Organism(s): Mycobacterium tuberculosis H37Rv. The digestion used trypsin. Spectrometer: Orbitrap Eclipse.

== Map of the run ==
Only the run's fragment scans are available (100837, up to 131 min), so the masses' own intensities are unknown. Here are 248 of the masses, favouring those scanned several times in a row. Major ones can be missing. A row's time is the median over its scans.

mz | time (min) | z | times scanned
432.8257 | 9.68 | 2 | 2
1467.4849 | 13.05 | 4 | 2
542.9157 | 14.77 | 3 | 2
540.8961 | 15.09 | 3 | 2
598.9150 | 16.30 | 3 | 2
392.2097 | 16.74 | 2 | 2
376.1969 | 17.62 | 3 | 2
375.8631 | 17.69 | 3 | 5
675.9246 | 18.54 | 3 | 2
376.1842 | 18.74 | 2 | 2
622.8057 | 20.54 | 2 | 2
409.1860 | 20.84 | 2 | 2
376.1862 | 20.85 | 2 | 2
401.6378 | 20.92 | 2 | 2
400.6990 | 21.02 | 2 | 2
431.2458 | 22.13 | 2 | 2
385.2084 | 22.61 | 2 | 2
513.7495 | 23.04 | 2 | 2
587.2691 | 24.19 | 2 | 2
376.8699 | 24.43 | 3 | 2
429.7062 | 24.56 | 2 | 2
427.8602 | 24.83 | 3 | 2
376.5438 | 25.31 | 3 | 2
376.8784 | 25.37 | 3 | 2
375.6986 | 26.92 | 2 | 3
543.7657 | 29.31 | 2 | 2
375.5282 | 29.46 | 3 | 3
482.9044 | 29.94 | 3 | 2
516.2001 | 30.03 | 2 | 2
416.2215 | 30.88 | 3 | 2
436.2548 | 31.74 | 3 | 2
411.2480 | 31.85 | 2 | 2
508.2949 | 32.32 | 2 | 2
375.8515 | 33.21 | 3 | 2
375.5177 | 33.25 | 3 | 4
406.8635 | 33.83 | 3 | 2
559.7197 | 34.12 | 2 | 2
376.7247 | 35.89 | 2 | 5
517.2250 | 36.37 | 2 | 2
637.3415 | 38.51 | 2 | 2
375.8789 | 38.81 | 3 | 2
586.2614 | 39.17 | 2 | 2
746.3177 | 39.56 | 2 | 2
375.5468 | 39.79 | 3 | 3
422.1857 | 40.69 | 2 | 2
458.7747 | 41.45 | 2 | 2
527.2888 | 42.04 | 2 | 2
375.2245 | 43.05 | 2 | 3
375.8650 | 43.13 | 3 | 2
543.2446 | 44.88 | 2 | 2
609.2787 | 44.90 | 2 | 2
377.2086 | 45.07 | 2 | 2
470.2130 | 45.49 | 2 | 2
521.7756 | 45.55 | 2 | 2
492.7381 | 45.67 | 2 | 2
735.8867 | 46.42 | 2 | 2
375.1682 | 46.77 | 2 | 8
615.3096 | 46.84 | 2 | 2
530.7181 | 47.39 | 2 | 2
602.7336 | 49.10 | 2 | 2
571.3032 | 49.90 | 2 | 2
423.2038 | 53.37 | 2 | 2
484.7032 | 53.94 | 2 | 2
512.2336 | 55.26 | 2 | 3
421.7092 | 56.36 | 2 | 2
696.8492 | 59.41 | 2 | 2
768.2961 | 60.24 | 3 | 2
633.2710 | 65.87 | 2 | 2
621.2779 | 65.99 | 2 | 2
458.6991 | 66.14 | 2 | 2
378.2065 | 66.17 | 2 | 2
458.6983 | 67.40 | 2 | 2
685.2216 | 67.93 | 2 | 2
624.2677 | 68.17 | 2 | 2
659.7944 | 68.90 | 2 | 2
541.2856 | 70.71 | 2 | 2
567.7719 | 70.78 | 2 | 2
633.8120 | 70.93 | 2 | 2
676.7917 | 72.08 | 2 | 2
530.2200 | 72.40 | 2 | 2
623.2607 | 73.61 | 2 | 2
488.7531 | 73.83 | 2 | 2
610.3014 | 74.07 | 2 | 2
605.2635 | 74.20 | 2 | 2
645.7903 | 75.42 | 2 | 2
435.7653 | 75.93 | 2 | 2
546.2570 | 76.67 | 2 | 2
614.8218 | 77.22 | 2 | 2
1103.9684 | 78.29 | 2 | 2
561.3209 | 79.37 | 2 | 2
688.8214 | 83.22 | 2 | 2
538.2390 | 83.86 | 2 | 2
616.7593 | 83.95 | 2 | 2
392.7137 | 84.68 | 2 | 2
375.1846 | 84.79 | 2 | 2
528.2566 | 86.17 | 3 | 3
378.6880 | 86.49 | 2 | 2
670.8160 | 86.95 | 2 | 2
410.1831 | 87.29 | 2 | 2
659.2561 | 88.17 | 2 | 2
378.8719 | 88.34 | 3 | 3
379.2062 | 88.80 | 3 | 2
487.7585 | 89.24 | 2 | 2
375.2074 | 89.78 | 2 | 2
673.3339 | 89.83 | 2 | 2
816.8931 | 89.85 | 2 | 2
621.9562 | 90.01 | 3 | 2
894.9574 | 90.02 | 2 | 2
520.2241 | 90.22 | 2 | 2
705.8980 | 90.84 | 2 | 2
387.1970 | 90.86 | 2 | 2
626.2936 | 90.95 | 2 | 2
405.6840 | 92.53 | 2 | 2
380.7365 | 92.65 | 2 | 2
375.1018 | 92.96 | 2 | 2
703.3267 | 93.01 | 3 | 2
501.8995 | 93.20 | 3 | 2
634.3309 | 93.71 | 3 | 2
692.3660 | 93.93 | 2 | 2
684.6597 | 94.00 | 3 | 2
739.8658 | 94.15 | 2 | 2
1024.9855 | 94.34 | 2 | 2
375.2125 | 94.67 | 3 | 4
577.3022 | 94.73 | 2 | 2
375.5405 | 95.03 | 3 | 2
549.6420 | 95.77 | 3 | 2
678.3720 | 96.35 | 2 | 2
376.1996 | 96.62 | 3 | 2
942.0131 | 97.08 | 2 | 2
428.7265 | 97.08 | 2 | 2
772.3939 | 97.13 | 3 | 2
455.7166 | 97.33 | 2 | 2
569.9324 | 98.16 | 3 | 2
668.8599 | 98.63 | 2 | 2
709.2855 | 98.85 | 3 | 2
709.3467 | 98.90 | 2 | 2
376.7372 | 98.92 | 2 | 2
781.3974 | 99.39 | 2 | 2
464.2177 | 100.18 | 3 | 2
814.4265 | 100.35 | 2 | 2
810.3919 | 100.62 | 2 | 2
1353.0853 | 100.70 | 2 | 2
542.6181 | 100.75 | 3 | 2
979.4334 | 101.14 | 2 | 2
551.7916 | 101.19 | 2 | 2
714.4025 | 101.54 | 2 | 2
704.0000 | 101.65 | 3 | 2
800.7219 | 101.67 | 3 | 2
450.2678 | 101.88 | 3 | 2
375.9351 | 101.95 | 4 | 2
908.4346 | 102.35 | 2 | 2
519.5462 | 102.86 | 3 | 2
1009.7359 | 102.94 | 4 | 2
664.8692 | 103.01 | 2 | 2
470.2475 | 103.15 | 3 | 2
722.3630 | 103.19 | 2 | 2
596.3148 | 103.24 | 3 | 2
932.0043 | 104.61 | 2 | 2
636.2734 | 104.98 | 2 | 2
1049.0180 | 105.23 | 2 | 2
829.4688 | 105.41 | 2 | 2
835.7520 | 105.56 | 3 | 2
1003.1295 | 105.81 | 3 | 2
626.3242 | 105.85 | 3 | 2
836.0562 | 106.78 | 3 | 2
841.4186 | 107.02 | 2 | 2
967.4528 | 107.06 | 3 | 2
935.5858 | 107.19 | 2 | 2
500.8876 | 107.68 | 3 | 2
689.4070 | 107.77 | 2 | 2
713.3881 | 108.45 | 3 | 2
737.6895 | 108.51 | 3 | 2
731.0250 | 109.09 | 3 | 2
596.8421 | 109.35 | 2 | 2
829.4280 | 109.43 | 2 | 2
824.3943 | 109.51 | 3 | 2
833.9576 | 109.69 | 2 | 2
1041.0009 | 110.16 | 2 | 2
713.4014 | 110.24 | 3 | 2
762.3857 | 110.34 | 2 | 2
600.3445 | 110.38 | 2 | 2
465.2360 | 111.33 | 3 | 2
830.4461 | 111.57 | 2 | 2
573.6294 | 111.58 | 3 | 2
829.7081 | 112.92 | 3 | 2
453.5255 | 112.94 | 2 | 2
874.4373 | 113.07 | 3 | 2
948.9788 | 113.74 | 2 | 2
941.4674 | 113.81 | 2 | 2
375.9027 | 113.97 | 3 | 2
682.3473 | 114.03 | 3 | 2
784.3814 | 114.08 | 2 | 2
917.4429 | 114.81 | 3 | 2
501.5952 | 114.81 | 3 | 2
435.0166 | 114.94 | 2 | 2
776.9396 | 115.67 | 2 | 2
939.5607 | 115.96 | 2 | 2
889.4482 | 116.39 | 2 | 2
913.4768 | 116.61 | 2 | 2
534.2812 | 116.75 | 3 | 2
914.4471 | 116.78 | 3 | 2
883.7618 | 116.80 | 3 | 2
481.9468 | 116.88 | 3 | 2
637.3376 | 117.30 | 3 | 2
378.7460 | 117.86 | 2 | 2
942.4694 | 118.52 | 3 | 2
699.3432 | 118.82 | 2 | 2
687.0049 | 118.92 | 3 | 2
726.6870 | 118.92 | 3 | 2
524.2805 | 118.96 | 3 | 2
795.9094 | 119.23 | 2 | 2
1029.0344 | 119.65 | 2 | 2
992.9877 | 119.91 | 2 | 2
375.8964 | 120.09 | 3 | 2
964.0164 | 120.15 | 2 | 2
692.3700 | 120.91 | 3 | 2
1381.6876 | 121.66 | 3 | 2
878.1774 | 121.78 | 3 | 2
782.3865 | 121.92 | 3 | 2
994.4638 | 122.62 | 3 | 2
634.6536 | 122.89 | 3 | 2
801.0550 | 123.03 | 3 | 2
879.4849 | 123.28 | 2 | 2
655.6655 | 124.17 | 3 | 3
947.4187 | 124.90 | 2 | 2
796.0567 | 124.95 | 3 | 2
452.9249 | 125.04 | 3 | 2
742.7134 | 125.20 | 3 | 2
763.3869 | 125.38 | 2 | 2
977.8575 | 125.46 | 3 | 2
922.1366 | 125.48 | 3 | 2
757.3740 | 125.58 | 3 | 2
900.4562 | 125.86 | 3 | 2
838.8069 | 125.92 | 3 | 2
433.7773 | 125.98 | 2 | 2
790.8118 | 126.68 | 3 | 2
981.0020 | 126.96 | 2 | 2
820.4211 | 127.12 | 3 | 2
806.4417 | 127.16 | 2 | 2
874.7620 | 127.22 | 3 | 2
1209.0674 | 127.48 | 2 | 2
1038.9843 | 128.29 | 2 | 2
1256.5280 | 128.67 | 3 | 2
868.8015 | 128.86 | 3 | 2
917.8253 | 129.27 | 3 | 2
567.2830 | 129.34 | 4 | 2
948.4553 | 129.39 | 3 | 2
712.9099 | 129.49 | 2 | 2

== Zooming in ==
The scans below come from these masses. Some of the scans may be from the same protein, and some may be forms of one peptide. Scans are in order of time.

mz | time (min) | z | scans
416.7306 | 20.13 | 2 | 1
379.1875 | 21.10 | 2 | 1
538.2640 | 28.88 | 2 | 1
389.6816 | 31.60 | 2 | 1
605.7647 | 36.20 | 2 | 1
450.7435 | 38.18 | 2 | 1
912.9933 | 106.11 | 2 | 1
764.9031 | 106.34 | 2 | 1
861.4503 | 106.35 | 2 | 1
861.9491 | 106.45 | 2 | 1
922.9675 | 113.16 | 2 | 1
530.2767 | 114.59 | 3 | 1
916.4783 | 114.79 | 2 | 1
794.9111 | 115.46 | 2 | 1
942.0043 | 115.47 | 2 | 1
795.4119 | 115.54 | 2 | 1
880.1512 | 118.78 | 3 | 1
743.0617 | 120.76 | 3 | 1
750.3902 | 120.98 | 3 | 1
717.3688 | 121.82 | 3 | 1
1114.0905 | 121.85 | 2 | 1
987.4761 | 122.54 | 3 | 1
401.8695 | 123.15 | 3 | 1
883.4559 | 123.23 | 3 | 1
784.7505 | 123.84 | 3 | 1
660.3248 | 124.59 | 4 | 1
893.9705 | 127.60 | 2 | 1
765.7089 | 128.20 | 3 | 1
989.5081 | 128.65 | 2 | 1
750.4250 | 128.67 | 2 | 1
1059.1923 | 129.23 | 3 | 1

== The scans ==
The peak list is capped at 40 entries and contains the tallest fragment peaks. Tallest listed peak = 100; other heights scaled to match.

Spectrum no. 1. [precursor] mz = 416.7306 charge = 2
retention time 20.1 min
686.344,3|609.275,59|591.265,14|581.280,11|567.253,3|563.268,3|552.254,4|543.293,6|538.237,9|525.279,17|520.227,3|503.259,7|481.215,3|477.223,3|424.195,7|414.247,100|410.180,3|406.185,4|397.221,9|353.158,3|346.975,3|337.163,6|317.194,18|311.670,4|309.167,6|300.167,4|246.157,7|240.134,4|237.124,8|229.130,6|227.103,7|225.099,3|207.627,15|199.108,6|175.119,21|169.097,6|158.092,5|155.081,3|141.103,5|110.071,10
Peak annotations:
* 686.344 = b6
Putative IDs:
* SRDIVDK | uncertain
From: Glutamate synthase [NADPH] large chain (gltB, P96218), if the peptide is right
Likely also present: AGAHSAGGPEPAAR (3+), giving y1 175.119, y2 246.157, y3 317.194, b4 337.163, y4 414.247, b5 424.195, y5 543.293, b7 552.254, b8 609.275

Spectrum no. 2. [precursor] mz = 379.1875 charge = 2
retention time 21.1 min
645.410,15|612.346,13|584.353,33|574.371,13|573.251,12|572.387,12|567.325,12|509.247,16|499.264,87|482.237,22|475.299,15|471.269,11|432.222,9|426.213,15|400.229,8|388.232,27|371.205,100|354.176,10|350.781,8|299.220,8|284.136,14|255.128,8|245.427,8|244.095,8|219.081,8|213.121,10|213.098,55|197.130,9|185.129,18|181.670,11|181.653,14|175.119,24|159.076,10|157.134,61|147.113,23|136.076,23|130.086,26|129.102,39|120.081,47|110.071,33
Peak annotations:
* 213.098 = y2 +HG
* 284.136 = y3 +A
* 426.213 = y5 +AA
* 573.251 = y6 +M(ox)
* 185.129 = b2 +AI
* 509.247 = y6-CH4SO
* 157.134 = a2
* 110.071 = imm(H)
Putative IDs:
* AIM(ox)AAAHG | secure
From: Glutamate synthase [NADPH] large chain (gltB, P96218)

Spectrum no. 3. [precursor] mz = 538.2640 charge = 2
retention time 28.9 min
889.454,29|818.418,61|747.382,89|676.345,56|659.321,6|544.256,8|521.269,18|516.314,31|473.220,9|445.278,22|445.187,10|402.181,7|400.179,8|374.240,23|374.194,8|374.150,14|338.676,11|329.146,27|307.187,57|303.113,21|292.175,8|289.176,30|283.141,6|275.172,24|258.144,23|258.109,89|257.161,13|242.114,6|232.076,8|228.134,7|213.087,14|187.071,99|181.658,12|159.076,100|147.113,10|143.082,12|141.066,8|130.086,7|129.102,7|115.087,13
Peak annotations:
* 147.113 = y1 +K
* 275.172 = y2 +Q
* 374.240 = y3 +V
* 445.278 = y4 +A
* 516.314 = y5 +A
* 676.345 = y6 +C(cam)
* 338.676 = y6++
* 747.382 = y7 +A
* 374.194 = y7++
* 818.418 = y8 +A
* 889.454 = y9 +A
* 187.071 = b2 +DA
* 258.109 = b3 +A
* 329.146 = b4 +A
* 400.179 = b5 +A
* 129.102 = y1-H2O
* 130.086 = y1-NH3
* 257.161 = y2-H2O
* 258.144 = y2-NH3
* 659.321 = y6-NH3
* 159.076 = a2
* 115.087 = int. AA-CO
* 143.082 = int. AA
* 228.134 = int. VQ
* 232.076 = int. AC(cam)
* 303.113 = int. AAC(cam)
* 374.150 = int. AAAC(cam)
* 402.181 = int. C(cam)AAV
Putative IDs:
* DAAAAC(cam)AAVQK | secure
From: Glutamate synthase [NADPH] large chain (gltB, P96218)

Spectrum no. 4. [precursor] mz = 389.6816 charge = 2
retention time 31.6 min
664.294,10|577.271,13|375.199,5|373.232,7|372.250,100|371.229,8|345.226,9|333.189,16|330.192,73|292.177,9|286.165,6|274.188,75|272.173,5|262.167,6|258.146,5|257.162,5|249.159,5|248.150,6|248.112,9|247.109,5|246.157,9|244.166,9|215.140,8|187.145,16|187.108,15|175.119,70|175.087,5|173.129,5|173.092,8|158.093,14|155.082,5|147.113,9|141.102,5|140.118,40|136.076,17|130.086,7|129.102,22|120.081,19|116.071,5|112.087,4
Peak annotations: none
Putative IDs: no reliable match

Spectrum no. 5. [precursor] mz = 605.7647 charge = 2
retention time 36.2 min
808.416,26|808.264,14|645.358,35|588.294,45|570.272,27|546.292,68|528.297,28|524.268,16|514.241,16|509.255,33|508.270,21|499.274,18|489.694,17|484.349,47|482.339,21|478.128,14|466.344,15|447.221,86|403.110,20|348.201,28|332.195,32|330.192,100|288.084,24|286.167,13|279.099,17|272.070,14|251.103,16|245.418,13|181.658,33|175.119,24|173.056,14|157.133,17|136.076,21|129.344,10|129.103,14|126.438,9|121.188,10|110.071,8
Peak annotations:
* 332.195 = y3 +GQK
* 447.221 = y4 +N(deam)
* 546.292 = y5 +V
* 645.358 = y6 +V
* 808.416 = y7 +Y
* 173.056 = b2 +DG
* 288.084 = b3 +D
* 403.110 = b4 +D
* 129.103 = y1-H2O
* 136.076 = imm(Y)
Putative IDs:
* DGDDYVVN(deam)GQK | secure
From: Acyl-CoA dehydrogenase FadE26 (fadE26, I6YCA3)

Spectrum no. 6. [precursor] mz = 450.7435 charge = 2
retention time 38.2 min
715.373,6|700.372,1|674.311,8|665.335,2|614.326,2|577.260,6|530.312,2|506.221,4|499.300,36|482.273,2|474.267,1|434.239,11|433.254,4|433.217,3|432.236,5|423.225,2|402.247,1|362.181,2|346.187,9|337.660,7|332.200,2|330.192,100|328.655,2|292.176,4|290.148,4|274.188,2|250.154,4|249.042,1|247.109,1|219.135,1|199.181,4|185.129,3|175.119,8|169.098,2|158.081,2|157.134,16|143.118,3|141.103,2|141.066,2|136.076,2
Peak annotations:
* 175.119 = y1 +R
* 290.148 = y2 +D
* 506.221 = y4 +TD
* 577.260 = y5 +A
* 674.311 = y6 +P
* 337.660 = y6++
* 328.655 = y6-H2O++
* 199.181 = a2
Putative IDs:
* LLPATDDR | secure
From: Phosphoenolpyruvate transferase (fbiA, P9WP81)
Likely also present: AITDPGAVR (2+), giving b2 185.129, y2 274.188, y4 402.247, y5 499.300, y6 614.326, y7 715.373

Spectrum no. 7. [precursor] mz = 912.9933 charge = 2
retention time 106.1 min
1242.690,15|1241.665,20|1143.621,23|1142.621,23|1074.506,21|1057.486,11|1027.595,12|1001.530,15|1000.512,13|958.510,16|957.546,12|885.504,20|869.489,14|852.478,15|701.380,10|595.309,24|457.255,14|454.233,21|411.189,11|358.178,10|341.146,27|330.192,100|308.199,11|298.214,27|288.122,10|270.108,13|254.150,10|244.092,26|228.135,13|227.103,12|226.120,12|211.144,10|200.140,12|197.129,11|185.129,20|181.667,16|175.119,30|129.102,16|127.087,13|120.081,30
Peak annotations:
* 175.119 = y1 +R
* 885.504 = y9
* 1027.595 = y11 +AA
* 1142.621 = y12 +D
* 228.135 = b2 +QV
* 200.140 = a2
* 1143.621 = y12 iso1
Putative IDs:
* QVADGLVDAAVTSPLAAAR | probable
From: Prephenate dehydratase (pheA, P9WIC3)

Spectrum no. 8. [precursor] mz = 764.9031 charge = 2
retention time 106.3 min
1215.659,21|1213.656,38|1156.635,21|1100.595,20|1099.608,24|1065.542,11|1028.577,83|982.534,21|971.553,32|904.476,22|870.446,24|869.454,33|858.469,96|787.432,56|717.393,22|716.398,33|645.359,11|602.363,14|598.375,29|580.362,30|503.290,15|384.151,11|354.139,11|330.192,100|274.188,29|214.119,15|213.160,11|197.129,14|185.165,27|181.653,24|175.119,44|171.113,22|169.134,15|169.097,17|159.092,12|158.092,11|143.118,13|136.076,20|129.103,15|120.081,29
Peak annotations:
* 175.119 = y1 +R
* 274.188 = y2 +V
* 645.359 = y5 +LEE
* 716.398 = y6 +A
* 787.432 = y7 +A
* 858.469 = y8 +A
* 971.553 = y9 +L
* 1028.577 = y10 +G
* 1099.608 = y11 +A
* 1156.635 = y12 +G
* 1213.656 = y13 +G
* 158.092 = y1-NH3
* 169.097 = b2-H2O
* 143.118 = int. GL-CO
* 171.113 = int. GL
* 214.119 = int. AAA
Putative IDs:
* VSEGGAGLAAALEEVR | secure
From: Glutamate synthase [NADPH] large chain (gltB, P96218)

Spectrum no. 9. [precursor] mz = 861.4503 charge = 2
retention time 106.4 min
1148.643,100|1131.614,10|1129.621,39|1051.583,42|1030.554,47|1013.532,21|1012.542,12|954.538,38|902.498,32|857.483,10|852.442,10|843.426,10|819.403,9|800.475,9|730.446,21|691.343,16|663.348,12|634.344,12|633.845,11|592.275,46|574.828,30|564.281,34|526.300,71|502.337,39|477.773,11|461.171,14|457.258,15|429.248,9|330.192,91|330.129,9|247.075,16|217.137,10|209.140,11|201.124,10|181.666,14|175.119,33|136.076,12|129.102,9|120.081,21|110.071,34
Peak annotations:
* 175.119 = y1 +R
* 857.483 = y9
* 429.248 = y9++
* 954.538 = y10 +P
* 477.773 = y10++
* 1051.583 = y11 +P
* 526.300 = y11++
* 1148.643 = y12 +P
* 574.828 = y12++
* 247.075 = b2 +MD
* 461.171 = b4 +VD
* 1131.614 = y12-NH3
* 852.442 = p-H2O++
* 330.129 = int. DVD
Putative IDs:
* MDVDLPPPGPLTSGGLR | secure
From: Ribonuclease J (rnj, P9WGZ9)

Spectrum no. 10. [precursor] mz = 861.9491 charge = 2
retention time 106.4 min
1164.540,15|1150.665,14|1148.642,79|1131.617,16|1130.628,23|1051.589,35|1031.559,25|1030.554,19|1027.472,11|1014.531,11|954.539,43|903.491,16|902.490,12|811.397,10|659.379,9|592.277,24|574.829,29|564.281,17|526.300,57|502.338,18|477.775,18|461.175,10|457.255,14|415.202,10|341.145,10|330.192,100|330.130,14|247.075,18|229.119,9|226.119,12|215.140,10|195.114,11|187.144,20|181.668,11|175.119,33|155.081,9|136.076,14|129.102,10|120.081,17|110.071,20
Peak annotations:
* 175.119 = y1 +R
* 954.539 = y10
* 477.775 = y10++
* 1051.589 = y11 +P
* 526.300 = y11++
* 1148.642 = y12 +P
* 574.829 = y12++
* 247.075 = b2 +MD
* 461.175 = b4 +VD
* 1130.628 = y12-H2O
* 1131.617 = y12-NH3
* 155.081 = int. PG
* 187.144 = int. LT-CO
* 195.114 = int. PP
* 215.140 = int. LT
* 229.119 = int. DL
* 330.130 = int. DVD
Putative IDs:
* MDVDLPPPGPLTSGGLR selected as M+1 | probable
From: Ribonuclease J (rnj, P9WGZ9)

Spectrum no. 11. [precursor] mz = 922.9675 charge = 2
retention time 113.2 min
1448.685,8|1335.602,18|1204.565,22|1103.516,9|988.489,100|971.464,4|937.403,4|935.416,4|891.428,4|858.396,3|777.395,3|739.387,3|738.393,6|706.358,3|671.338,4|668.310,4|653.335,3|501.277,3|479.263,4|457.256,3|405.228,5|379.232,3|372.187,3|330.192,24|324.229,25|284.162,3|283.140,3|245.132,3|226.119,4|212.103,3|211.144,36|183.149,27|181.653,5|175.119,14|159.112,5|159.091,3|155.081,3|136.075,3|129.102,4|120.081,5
Peak annotations:
* 175.119 = y1 +R
* 405.228 = y3 +MV
* 706.358 = y6 +TAE
* 777.395 = y7 +A
* 891.428 = y8 +N
* 988.489 = y9 +P
* 1103.516 = y10 +D
* 1204.565 = y11 +T
* 1335.602 = y12 +M
* 668.310 = y12++
* 1448.685 = y13 +L
* 284.162 = b3 +SVP
* 971.464 = y9-NH3
* 379.232 = b4-H2O
* 159.112 = a2
* 183.149 = int. PL-CO
* 211.144 = int. PL
* 212.103 = int. PN
* 245.132 = int. LM
* 283.140 = int. PNA
* 324.229 = int. PLL
Putative IDs:
* SVPLLMTDPNATAEMVR | secure
From: Phosphoenolpyruvate transferase (fbiA, P9WP81)

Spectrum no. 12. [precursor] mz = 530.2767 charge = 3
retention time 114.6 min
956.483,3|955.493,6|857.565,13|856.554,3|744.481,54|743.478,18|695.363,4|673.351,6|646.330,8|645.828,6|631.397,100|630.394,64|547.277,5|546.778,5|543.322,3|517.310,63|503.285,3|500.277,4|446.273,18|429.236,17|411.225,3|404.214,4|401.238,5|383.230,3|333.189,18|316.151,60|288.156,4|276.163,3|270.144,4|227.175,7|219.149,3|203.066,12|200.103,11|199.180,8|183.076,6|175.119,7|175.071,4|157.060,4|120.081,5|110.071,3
Peak annotations:
* 404.214 = y4
* 503.285 = y5 +V
* 955.493 = y9
* 546.778 = y10++ +H
* 645.828 = y12++ +PT
* 695.363 = y13++ +V
* 200.103 = b2 +AQ
* 183.076 = b2-NH3
* 110.071 = imm(H)
* 120.081 = imm(F)
* 547.277 = y10++ iso1
* 646.330 = y12++ iso1
Putative IDs:
* AQVPTHSFAFVGAEK | probable
From: Phosphoenolpyruvate transferase (fbiA, P9WP81)
Likely also present: SDLLIALGTR (2+), giving y1 175.119, b2 203.066, b3 316.151, y3 333.189, b4 429.236, y4 446.273, y5 517.310, y6 630.394, y7 743.478

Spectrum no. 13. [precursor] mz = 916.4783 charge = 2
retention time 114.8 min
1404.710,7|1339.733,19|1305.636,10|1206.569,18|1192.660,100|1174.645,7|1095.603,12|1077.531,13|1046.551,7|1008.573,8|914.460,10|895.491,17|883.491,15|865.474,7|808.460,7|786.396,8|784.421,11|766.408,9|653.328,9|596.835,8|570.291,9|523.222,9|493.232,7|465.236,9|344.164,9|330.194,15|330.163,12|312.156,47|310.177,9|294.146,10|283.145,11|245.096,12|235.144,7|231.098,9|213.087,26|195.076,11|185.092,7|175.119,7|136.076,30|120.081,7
Peak annotations:
* 310.177 = y2 +YK
* 808.460 = y7
* 895.491 = y8 +S
* 1008.573 = y9 +L
* 1095.603 = y10 +S
* 1192.660 = y11 +P
* 596.835 = y11++
* 1339.733 = y12 +F
* 231.098 = b2 +ET
* 330.163 = b3 +V
* 493.232 = b4 +Y
* 1174.645 = y11-H2O
* 213.087 = b2-H2O
* 312.156 = b3-H2O
* 465.236 = a4
* 185.092 = int. PS
* 570.291 = int. PSLSGQ
* 120.081 = imm(F)
* 136.076 = imm(Y)
Putative IDs:
* ETVYFPSLSGQTLVYK | secure
From: Glutamate synthase [NADPH] large chain (gltB, P96218)

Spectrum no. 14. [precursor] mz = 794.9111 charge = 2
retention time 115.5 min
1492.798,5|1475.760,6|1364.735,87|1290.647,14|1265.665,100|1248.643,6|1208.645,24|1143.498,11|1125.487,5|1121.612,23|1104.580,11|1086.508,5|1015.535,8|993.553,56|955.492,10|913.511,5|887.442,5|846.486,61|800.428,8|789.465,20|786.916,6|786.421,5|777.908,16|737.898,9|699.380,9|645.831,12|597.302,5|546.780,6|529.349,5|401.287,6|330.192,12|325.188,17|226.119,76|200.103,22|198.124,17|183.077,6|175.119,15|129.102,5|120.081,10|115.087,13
The same neutral mass as scan 12, in a different charge state. Recurring here: that scan's b2, y9, y10++ and y12++.
Peak annotations:
* 955.492 = y9
* 546.780 = y10++ +H
* 597.302 = y11++ +T
* 1290.647 = y12 +P
* 645.831 = y12++
* 200.103 = b2 +AQ
* 129.102 = y1-H2O
* 183.077 = b2-NH3
* 120.081 = imm(F)
Putative IDs:
* AQVPTHSFAFVGAEK | probable
From: Phosphoenolpyruvate transferase (fbiA, P9WP81)

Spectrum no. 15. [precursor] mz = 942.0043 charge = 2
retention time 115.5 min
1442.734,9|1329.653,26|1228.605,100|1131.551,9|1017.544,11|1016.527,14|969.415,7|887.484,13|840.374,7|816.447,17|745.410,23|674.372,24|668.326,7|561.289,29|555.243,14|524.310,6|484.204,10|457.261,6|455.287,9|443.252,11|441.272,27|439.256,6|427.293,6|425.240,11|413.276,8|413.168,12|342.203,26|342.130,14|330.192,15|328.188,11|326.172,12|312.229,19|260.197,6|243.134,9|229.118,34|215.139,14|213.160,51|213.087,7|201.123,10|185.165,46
Peak annotations:
* 260.197 = y2 +LK
* 561.289 = y5 +GDE
* 674.372 = y6 +L
* 745.410 = y7 +A
* 816.447 = y8 +A
* 887.484 = y9 +A
* 1016.527 = y10 +E
* 1131.551 = y11 +D
* 1228.605 = y12 +P
* 1329.653 = y13 +T
* 1442.734 = y14 +L
* 213.160 = b2 +LV
* 312.229 = b3 +V
* 441.272 = b4 +E
* 185.165 = a2
* 413.276 = a4
* 201.123 = int. VE-CO
* 213.087 = int. PD
* 215.139 = int. LT
* 229.118 = int. VE
* 243.134 = int. EL
* 328.188 = int. VVE
* 342.130 = int. PDE
* 342.203 = int. VEL
* 413.168 = int. PDEA
* 443.252 = int. VELT
* 484.204 = int. PDEAA
* 555.243 = int. PDEAAA
Putative IDs:
* LVVELTPDEAAALGDELK | secure
From: Conserved protein (Rv1211, O05312)

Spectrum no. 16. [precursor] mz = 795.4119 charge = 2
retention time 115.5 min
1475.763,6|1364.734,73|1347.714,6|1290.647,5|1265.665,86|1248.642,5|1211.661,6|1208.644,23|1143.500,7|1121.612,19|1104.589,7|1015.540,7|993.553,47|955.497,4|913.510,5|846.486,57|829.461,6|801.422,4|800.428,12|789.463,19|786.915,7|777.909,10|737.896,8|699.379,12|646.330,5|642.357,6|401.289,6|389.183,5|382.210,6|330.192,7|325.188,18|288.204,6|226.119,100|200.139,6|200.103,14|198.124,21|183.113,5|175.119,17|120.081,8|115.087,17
Peak annotations:
* 955.497 = y9
* 1290.647 = y12 +PTH
* 200.103 = b2 +AQ
* 120.081 = imm(F)
Putative IDs:
* AQVPTHSFAFVGAEK selected as M+1 | uncertain
* LTDADIDATTREIR | outside chance
More than one sequence is compatible with the scan.
From: Phosphoenolpyruvate transferase (fbiA, P9WP81), if the peptide is right

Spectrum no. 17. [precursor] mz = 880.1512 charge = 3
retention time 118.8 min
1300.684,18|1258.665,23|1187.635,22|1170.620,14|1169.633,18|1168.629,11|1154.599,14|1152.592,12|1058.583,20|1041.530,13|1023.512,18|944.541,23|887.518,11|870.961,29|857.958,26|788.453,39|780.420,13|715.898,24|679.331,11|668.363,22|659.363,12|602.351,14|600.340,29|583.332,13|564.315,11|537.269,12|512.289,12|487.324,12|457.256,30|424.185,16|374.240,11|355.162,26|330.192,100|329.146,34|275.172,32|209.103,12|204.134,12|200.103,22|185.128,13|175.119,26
Peak annotations:
* 204.134 = y2 +GK
* 275.172 = y3 +A
* 374.240 = y4 +V
* 487.324 = y5 +L
* 602.351 = y6 +D
* 788.453 = y8 +SV
* 887.518 = y9 +V
* 944.541 = y10 +G
* 1058.583 = y11 +N
* 1187.635 = y12 +E
* 1258.665 = y13 +A
* 185.128 = b2 +LA
* 600.340 = b7
* 1041.530 = b11
* 1154.599 = b12 +I
* 1023.512 = b11-H2O
* 355.162 = int. PQE
* 668.363 = int. PQESIL
Putative IDs:
* LAASTGVPQESILLAENGVSVDLVAGK | secure
From: Ribonuclease J (rnj, P9WGZ9)

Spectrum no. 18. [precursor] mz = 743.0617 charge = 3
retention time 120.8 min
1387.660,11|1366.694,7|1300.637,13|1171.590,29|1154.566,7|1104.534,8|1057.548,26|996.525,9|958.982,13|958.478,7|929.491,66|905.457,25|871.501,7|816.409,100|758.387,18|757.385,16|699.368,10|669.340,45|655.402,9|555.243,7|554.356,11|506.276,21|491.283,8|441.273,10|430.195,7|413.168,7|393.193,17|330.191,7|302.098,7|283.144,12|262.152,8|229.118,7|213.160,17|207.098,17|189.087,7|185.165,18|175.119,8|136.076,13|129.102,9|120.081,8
Compared with scan 15, this peptide measures about 344.17 Da heavier. Shared peaks include that scan's b2 and b4. Moved by the same mass: scan 15's y5 to 905.457 (y9 here).
Peak annotations:
* 207.098 = y2 +TS
* 491.283 = y5 +KGV
* 905.457 = y9
* 958.478 = y19++
* 1057.548 = y21++ +VV
* 213.160 = b2 +LV
* 441.273 = b4 +VE
* 554.356 = b5 +L
* 655.402 = b6 +T
* 996.525 = b9 +PDE
* 189.087 = y2-H2O
* 185.165 = a2
* 302.098 = int. GDE
* 413.168 = int. PDEA
* 555.243 = int. PDEAAA
* 958.982 = y19++ iso1
Putative IDs:
* LVVELTPDEAAALGDELKGVTS | probable
From: Conserved protein (Rv1211, O05312)
Likely also present: VSENQLFYLMSR (2+), giving y1 175.119, y2 262.152, y3 393.193, b4 430.195, y4 506.276, y5 669.340, y6 816.409, y7 929.491, y9 1171.590, y10 1300.637, y11 1387.660

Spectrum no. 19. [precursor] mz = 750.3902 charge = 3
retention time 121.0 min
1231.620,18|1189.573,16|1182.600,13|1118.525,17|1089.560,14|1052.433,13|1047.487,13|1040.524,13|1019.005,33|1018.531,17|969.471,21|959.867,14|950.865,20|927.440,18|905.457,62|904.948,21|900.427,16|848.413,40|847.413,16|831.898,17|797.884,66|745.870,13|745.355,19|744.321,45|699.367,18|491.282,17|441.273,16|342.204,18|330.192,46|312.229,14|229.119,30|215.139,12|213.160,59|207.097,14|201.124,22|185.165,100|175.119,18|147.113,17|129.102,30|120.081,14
Peak annotations:
* 207.097 = y2 +TS
* 491.282 = y5 +KGV
* 905.457 = y9
* 1018.531 = y10 +L
* 797.884 = y16++
* 848.413 = y17++ +T
* 904.948 = y18++ +L
* 969.471 = y19++ +E
* 1019.005 = y20++ +V
* 213.160 = b2 +LV
* 312.229 = b3 +V
* 441.273 = b4 +E
* 1089.560 = b10
* 1231.620 = b12 +AA
* 185.165 = a2
* 201.124 = int. VT
* 215.139 = int. LT
* 229.119 = int. VE
* 342.204 = int. VEL
Putative IDs:
* LVVELTPDEAAALGDELKGVTS with a sodium ion in place of a proton (+21.982 Da); the site is not settled | uncertain
From: Conserved protein (Rv1211, O05312), if the peptide is right

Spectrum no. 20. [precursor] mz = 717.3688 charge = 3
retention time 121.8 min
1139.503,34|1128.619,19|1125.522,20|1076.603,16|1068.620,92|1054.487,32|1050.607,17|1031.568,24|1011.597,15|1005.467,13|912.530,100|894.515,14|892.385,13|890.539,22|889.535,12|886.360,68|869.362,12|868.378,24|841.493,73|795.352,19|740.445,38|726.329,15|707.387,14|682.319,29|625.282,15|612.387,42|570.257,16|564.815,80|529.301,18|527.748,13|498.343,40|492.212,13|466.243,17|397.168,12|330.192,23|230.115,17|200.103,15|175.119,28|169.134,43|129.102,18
Peak annotations:
* 175.119 = y1 +R
* 498.343 = y4 +PLL
* 612.387 = y5 +N
* 740.445 = y6 +Q
* 841.493 = y7 +T
* 912.530 = y8 +A
* 1011.597 = y9 +V
* 1068.620 = y10 +G
* 397.168 = b3 +VC(cam)H
* 625.282 = b5 +LD
* 726.329 = b6 +T
* 886.360 = b7 +C(cam)
* 492.212 = b8++ +P
* 1139.503 = b10 +VG
* 570.257 = b10++
* 894.515 = y8-H2O
* 1050.607 = y10-H2O
* 230.115 = int. TQ
Putative IDs:
* VC(cam)HLDTC(cam)PVGVATQNPLLR | secure
From: Glutamate synthase [NADPH] large chain (gltB, P96218)

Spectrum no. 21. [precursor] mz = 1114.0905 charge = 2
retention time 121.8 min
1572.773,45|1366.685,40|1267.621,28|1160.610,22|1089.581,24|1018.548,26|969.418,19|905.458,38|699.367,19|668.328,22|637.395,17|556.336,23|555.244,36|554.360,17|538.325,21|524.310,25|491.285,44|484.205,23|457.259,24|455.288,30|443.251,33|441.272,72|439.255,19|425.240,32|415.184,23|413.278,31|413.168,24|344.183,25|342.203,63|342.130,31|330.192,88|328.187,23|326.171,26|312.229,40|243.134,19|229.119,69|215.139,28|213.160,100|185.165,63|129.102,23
Same neutral mass as scan 18, in a different charge state. Shared peaks include that scan's b2, b4, b5, y5 and y9.
Peak annotations:
* 491.285 = y5
* 905.458 = y9
* 1018.548 = y10 +L
* 1089.581 = y11 +A
* 1160.610 = y12 +A
* 1572.773 = y16
* 213.160 = b2 +LV
* 312.229 = b3 +V
* 441.272 = b4 +E
* 554.360 = b5 +L
* 637.395 = b6-H2O
* 185.165 = a2
* 413.278 = a4
* 326.171 = int. ELT-H2O
* 328.187 = int. VVE
* 342.130 = int. PDE
* 342.203 = int. VEL
* 344.183 = int. ELT
* 413.168 = int. PDEA
* 415.184 = int. LGDE
* 443.251 = int. VELT
* 484.205 = int. PDEAA
* 555.244 = int. PDEAAA
Putative IDs:
* LVVELTPDEAAALGDELKGVTS | probable
From: Conserved protein (Rv1211, O05312)

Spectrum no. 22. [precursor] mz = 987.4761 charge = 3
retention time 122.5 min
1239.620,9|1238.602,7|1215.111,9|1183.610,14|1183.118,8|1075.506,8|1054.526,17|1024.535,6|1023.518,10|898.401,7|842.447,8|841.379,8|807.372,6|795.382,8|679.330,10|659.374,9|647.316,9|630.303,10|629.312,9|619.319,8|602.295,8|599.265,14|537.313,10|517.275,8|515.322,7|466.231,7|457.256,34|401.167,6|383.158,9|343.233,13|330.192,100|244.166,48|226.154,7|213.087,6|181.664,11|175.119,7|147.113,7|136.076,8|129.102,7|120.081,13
Peak annotations:
* 147.113 = y1 +K
* 244.166 = y2 +P
* 343.233 = y3 +V
* 1023.518 = y10
* 1238.602 = y13 +GSA
* 647.316 = b7
* 129.102 = y1-H2O
* 226.154 = y2-H2O
* 629.312 = b7-H2O
* 841.379 = b9-H2O
* 898.401 = b10-H2O
* 619.319 = a7
* 599.265 = int. PDGTID
* 120.081 = imm(F)
* 136.076 = imm(Y)
Putative IDs:
* AYGGQGLPDGTIDITFDGSAGNSFGAFVPK selected as M+1 | uncertain
From: Glutamate synthase [NADPH] large chain (gltB, P96218), if the peptide is right

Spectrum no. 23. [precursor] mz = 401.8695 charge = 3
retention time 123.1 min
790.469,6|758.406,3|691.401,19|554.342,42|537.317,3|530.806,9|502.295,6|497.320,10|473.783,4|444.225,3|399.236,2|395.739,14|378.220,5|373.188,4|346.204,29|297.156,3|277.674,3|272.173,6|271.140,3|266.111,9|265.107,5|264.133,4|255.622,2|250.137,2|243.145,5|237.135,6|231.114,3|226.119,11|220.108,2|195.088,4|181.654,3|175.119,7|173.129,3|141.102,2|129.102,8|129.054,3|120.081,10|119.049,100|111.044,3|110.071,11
Peak annotations:
* 175.119 = y1 +R
* 758.406 = y6
* 297.156 = y5-H2O++
* 110.071 = imm(H)
* 120.081 = imm(F)
Putative IDs:
* NMTVFEHLGR | uncertain
From: Ribonuclease J (rnj, P9WGZ9), if the peptide is right
Likely also present: APQFTGGGVVHGPKPR (4+), giving y2 272.173, b4 444.225, y4 497.320, y5 554.342, y6 691.401, y7 790.469

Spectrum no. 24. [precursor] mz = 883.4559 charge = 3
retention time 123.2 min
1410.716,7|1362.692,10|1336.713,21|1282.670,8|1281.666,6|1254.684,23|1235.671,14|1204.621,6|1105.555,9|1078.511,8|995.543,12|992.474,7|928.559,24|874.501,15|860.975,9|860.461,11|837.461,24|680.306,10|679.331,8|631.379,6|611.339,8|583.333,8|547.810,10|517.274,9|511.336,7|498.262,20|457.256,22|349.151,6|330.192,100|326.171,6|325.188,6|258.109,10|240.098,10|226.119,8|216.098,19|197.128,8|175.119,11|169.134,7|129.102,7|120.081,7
Peak annotations:
* 631.379 = y6
* 1281.666 = y12
* 1410.716 = y13 +E
* 860.461 = y16++ +PVI
* 216.098 = b2 +NT
* 129.102 = y1-H2O
* 120.081 = imm(F)
* 1282.670 = y12 iso1
Putative IDs:
* NTAAAELEQPVIETDSFTVDLAGKK selected as M+1 | uncertain
From: Transcriptional regulatory protein KdpE (kdpE, P9WGN1), if the peptide is right

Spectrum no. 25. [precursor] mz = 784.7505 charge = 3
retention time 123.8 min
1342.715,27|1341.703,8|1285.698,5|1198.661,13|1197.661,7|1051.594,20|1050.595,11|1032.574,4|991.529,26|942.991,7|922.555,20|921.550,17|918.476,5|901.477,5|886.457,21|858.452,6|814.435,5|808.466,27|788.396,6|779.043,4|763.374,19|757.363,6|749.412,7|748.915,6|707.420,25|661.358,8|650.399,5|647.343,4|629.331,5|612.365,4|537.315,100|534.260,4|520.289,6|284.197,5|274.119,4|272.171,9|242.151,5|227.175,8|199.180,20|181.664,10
Peak annotations:
* 272.171 = y2 +PR
* 612.365 = y11++
* 748.915 = y14++ +GTD
* 814.435 = y15++ +M
* 886.457 = y17++ +GS
* 942.991 = y18++ +I
* 991.529 = y19++ +P
* 242.151 = b3 +LGA
* 661.358 = y12-NH3++
* 749.412 = y14++ iso1
Putative IDs:
* LGAEPIGSMGTDTPVAVLSQRPR | probable
From: Glutamate synthase [NADPH] large chain (gltB, P96218)
Likely also present: LLGSFELTGIPPAPR (2+), giving b2 227.175, b3 284.197, y5 537.315, b6 647.343, y6 650.399, y7 707.420, y8 808.466, y9 921.550, y10 1050.595, y11 1197.661

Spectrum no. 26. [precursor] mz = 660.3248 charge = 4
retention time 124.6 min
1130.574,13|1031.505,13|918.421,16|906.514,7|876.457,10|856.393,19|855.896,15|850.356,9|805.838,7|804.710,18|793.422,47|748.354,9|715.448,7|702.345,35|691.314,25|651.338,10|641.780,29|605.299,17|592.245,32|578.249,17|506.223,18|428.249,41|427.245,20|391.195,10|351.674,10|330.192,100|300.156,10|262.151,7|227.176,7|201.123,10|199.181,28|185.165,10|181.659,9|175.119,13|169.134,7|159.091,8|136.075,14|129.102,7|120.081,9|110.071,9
Peak annotations:
* 175.119 = y1 +R
* 262.151 = y2 +S
* 391.195 = y3 +E
* 506.223 = y4 +D
* 702.345 = y6 +PV
* 351.674 = y6++
* 918.421 = y8 +TD
* 1031.505 = y9 +I
* 1130.574 = y10 +V
* 804.710 = y21+++
* 227.176 = b2 +LL
* 199.181 = a2
* 110.071 = imm(H)
Putative IDs:
* LLPATDDRC(cam)ETHVVITDPVDESR | probable
From: Phosphoenolpyruvate transferase (fbiA, P9WP81)

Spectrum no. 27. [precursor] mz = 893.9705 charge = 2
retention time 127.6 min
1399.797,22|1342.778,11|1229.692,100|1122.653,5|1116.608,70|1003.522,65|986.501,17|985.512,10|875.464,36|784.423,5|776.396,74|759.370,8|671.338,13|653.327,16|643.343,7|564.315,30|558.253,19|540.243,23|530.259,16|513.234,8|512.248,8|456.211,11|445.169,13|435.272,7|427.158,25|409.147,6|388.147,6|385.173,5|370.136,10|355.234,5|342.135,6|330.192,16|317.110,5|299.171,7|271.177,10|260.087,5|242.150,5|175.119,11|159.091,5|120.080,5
Peak annotations:
* 175.119 = y1 +R
* 435.272 = y3 +FL
* 564.315 = y4 +E
* 776.396 = y6 +PD
* 875.464 = y7 +V
* 1003.522 = y8 +Q
* 1116.608 = y9 +I
* 1229.692 = y10 +L
* 1342.778 = y11 +I
* 1399.797 = y12 +G
* 260.087 = b3 +SGD
* 317.110 = b4 +G
* 388.147 = b5 +A
* 445.169 = b6 +G
* 558.253 = b7 +I
* 671.338 = b8 +L
* 784.423 = b9 +I
* 271.177 = y2-NH3
* 759.370 = y6-NH3
* 985.512 = y8-H2O
* 986.501 = y8-NH3
* 370.136 = b5-H2O
* 427.158 = b6-H2O
* 540.243 = b7-H2O
* 653.327 = b8-H2O
* 530.259 = a7
* 643.343 = a8
* 242.150 = int. IQ
* 299.171 = int. GAGI
* 355.234 = int. LIQ
* 120.080 = imm(F)
Putative IDs:
* SGDGAGILIQVPDEFLR | secure
From: Glutamate synthase [NADPH] large chain (gltB, P96218)

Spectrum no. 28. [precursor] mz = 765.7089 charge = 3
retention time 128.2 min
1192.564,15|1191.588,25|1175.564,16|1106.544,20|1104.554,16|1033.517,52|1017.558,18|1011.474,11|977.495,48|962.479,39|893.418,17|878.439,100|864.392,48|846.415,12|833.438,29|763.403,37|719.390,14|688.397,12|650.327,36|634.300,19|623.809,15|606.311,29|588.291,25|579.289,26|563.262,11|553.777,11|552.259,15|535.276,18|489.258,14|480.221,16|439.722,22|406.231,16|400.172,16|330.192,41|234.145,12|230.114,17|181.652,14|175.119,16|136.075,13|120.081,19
Peak annotations:
* 175.119 = y1 +R
* 563.262 = y4 +LC(cam)D
* 634.300 = y5 +A
* 864.392 = y7 +TE
* 1192.564 = y10 +SQI
* 1033.517 = y18++
* 230.114 = b2 +TQ
* 893.418 = b8
* 136.075 = imm(Y)
Putative IDs:
* TQMLQAGYPLSQITEALC(cam)DR | probable
From: Phosphoenolpyruvate transferase (fbiA, P9WP81)
Likely also present: DGAHVVAIDVESAAENLAETASK (3+), giving y2 234.145, y4 406.231, b5 480.221, y5 535.276, b6 579.289, y6 606.311, b7 650.327, y7 719.390, y8 833.438, b9 878.439, y9 962.479, y11 1104.554, b11 1106.544, y12 1191.588

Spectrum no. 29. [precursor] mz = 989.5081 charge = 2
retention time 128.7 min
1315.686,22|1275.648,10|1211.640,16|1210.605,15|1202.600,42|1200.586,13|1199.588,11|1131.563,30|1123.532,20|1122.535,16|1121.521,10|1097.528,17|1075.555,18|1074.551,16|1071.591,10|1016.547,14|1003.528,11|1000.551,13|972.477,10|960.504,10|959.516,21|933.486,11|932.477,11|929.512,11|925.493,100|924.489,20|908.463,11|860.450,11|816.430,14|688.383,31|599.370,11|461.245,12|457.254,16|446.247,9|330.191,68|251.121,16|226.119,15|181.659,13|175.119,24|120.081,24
Peak annotations:
* 175.119 = y1 +R
* 860.450 = y8
* 959.516 = y9 +V
* 1074.551 = y10 +D
* 1131.563 = y11 +G
* 1202.600 = y12 +A
* 1315.686 = y13 +I
* 251.121 = a2
* 120.081 = imm(F)
* 1075.555 = y10 iso1
Putative IDs:
* MFVDGLIAGDVGDITLGER | probable
From: Ribonuclease J (rnj, P9WGZ9)

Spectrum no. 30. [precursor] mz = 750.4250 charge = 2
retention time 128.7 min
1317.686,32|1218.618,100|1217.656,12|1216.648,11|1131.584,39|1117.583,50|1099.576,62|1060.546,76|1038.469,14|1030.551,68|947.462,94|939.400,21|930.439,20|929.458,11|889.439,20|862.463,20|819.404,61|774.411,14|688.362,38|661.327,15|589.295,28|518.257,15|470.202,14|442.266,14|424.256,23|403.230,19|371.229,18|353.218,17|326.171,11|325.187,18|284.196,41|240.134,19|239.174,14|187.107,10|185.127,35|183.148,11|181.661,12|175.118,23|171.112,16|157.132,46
Peak annotations:
* 175.118 = y1 +R
* 862.463 = y7
* 1030.551 = y9 +PA
* 1117.583 = y10 +S
* 1216.648 = y11 +V
* 171.112 = b2 +VA
* 284.196 = b3 +L
* 1099.576 = y10-H2O
* 371.229 = int. ALVS
* 1217.656 = y11 iso1
Putative IDs:
* VALVSPAPIFGC(cam)LR | probable
From: Acyl-CoA dehydrogenase FadE26 (fadE26, I6YCA3)

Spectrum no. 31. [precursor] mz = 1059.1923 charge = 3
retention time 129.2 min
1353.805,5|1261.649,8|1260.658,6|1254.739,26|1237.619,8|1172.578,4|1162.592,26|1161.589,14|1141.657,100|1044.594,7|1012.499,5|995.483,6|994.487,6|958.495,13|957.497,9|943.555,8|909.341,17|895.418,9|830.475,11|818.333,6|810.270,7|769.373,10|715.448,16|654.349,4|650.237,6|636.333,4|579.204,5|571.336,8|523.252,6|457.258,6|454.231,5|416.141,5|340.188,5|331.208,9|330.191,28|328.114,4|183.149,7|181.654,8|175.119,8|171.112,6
Peak annotations:
* 175.119 = y1 +R
* 331.208 = y3 +GV
* 715.448 = y7
* 830.475 = y8 +D
* 943.555 = y9 +L
* 1044.594 = y10 +T
* 1141.657 = y11 +P
* 571.336 = y11++
* 1254.739 = y12 +L
* 1353.805 = y13 +V
* 416.141 = b5
* 579.204 = b6 +Y
* 650.237 = b7 +A
* 810.270 = b8 +C(cam)
* 909.341 = b9 +V
* 171.112 = int. IG
* 340.188 = int. PIE
* 454.231 = int. PIEN
* 654.349 = int. PIENSI
Putative IDs:
* DGGADYAC(cam)VPIENSIDGSVLPTLDSLAIGVR selected as M+1 | probable
From: Prephenate dehydratase (pheA, P9WIC3)

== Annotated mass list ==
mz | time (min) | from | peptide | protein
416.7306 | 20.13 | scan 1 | SRDIVDK (uncertain) | gltB, if the peptide is right
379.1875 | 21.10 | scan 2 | AIM(ox)AAAHG | gltB
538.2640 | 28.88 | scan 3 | DAAAAC(cam)AAVQK | gltB
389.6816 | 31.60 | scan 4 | unknown | -
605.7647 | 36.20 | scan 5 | DGDDYVVN(deam)GQK | fadE26
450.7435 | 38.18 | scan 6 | LLPATDDR | fbiA
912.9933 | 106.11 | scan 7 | QVADGLVDAAVTSPLAAAR | pheA
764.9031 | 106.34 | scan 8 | VSEGGAGLAAALEEVR | gltB
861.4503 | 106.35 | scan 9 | MDVDLPPPGPLTSGGLR | rnj
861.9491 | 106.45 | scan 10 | MDVDLPPPGPLTSGGLR selected as M+1 | rnj
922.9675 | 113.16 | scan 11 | SVPLLMTDPNATAEMVR | fbiA
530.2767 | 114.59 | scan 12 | AQVPTHSFAFVGAEK | fbiA
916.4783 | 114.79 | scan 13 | ETVYFPSLSGQTLVYK | gltB
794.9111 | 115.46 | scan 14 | AQVPTHSFAFVGAEK | fbiA
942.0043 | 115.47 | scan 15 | LVVELTPDEAAALGDELK | Conserved protein (O05312)
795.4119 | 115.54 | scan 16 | AQVPTHSFAFVGAEK selected as M+1 (only a guess) | fbiA, if the peptide is right
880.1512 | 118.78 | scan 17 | LAASTGVPQESILLAENGVSVDLVAGK | rnj
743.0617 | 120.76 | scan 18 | LVVELTPDEAAALGDELKGVTS | Conserved protein (O05312)
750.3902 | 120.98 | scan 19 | LVVELTPDEAAALGDELKGVTS with a sodium ion in place of a proton (+21.982 Da) (unlocalised) (only a guess) | Conserved protein (O05312), if the peptide is right
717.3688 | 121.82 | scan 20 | VC(cam)HLDTC(cam)PVGVATQNPLLR | gltB
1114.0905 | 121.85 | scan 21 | LVVELTPDEAAALGDELKGVTS | Conserved protein (O05312)
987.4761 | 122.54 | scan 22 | AYGGQGLPDGTIDITFDGSAGNSFGAFVPK selected as M+1 (uncertain) | gltB, if the peptide is right
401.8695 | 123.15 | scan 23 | NMTVFEHLGR (uncertain) | rnj, if the peptide is right
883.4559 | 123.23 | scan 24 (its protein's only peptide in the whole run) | NTAAAELEQPVIETDSFTVDLAGKK selected as M+1 (uncertain) | kdpE, if the peptide is right (rests on one peptide)
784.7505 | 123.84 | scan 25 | LGAEPIGSMGTDTPVAVLSQRPR | gltB
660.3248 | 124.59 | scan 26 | LLPATDDRC(cam)ETHVVITDPVDESR | fbiA
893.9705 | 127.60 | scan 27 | SGDGAGILIQVPDEFLR | gltB
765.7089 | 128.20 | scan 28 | TQMLQAGYPLSQITEALC(cam)DR | fbiA
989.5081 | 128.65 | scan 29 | MFVDGLIAGDVGDITLGER | rnj
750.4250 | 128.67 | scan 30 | VALVSPAPIFGC(cam)LR | fadE26
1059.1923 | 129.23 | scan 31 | DGGADYAC(cam)VPIENSIDGSVLPTLDSLAIGVR selected as M+1 | pheA

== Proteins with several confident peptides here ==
- Scans 2, 3, 8, 13, 20, 25 and 27: 7 peptides of Glutamate synthase [NADPH] large chain (gltB, P96218). These scans cover residues 57-73, 99-109, 183-198, 487-509, 601-616, 1141-1159 and 1520-1527 of its 1527 residues. Scans 1 and 22 may belong here too.
- Scans 5 and 30: 2 peptides of Acyl-CoA dehydrogenase FadE26 (fadE26, I6YCA3). These scans cover residues 148-158 and 249-262 of its 400 residues.
- Scans 6, 11, 12, 14, 26 and 28: 5 peptides of Phosphoenolpyruvate transferase (fbiA, P9WP81). These scans cover residues 116-135, 142-164, 178-192 and 305-321 of its 331 residues. Scan 16 may belong here too.
- Scans 7 and 31: 2 peptides of Prephenate dehydratase (pheA, P9WIC3). These scans cover residues 52-82 and 146-164 of its 321 residues.
- Scans 9, 10, 17 and 29: 3 peptides of Ribonuclease J (rnj, P9WGZ9). These scans cover residues 1-17, 409-435 and 447-465 of its 558 residues. Scan 23 may belong here too.
- Scans 15, 18 and 21: 2 peptides of Conserved protein (Rv1211, O05312). These scans cover residues 54-75 of its 75 residues. Scan 19 may belong here too.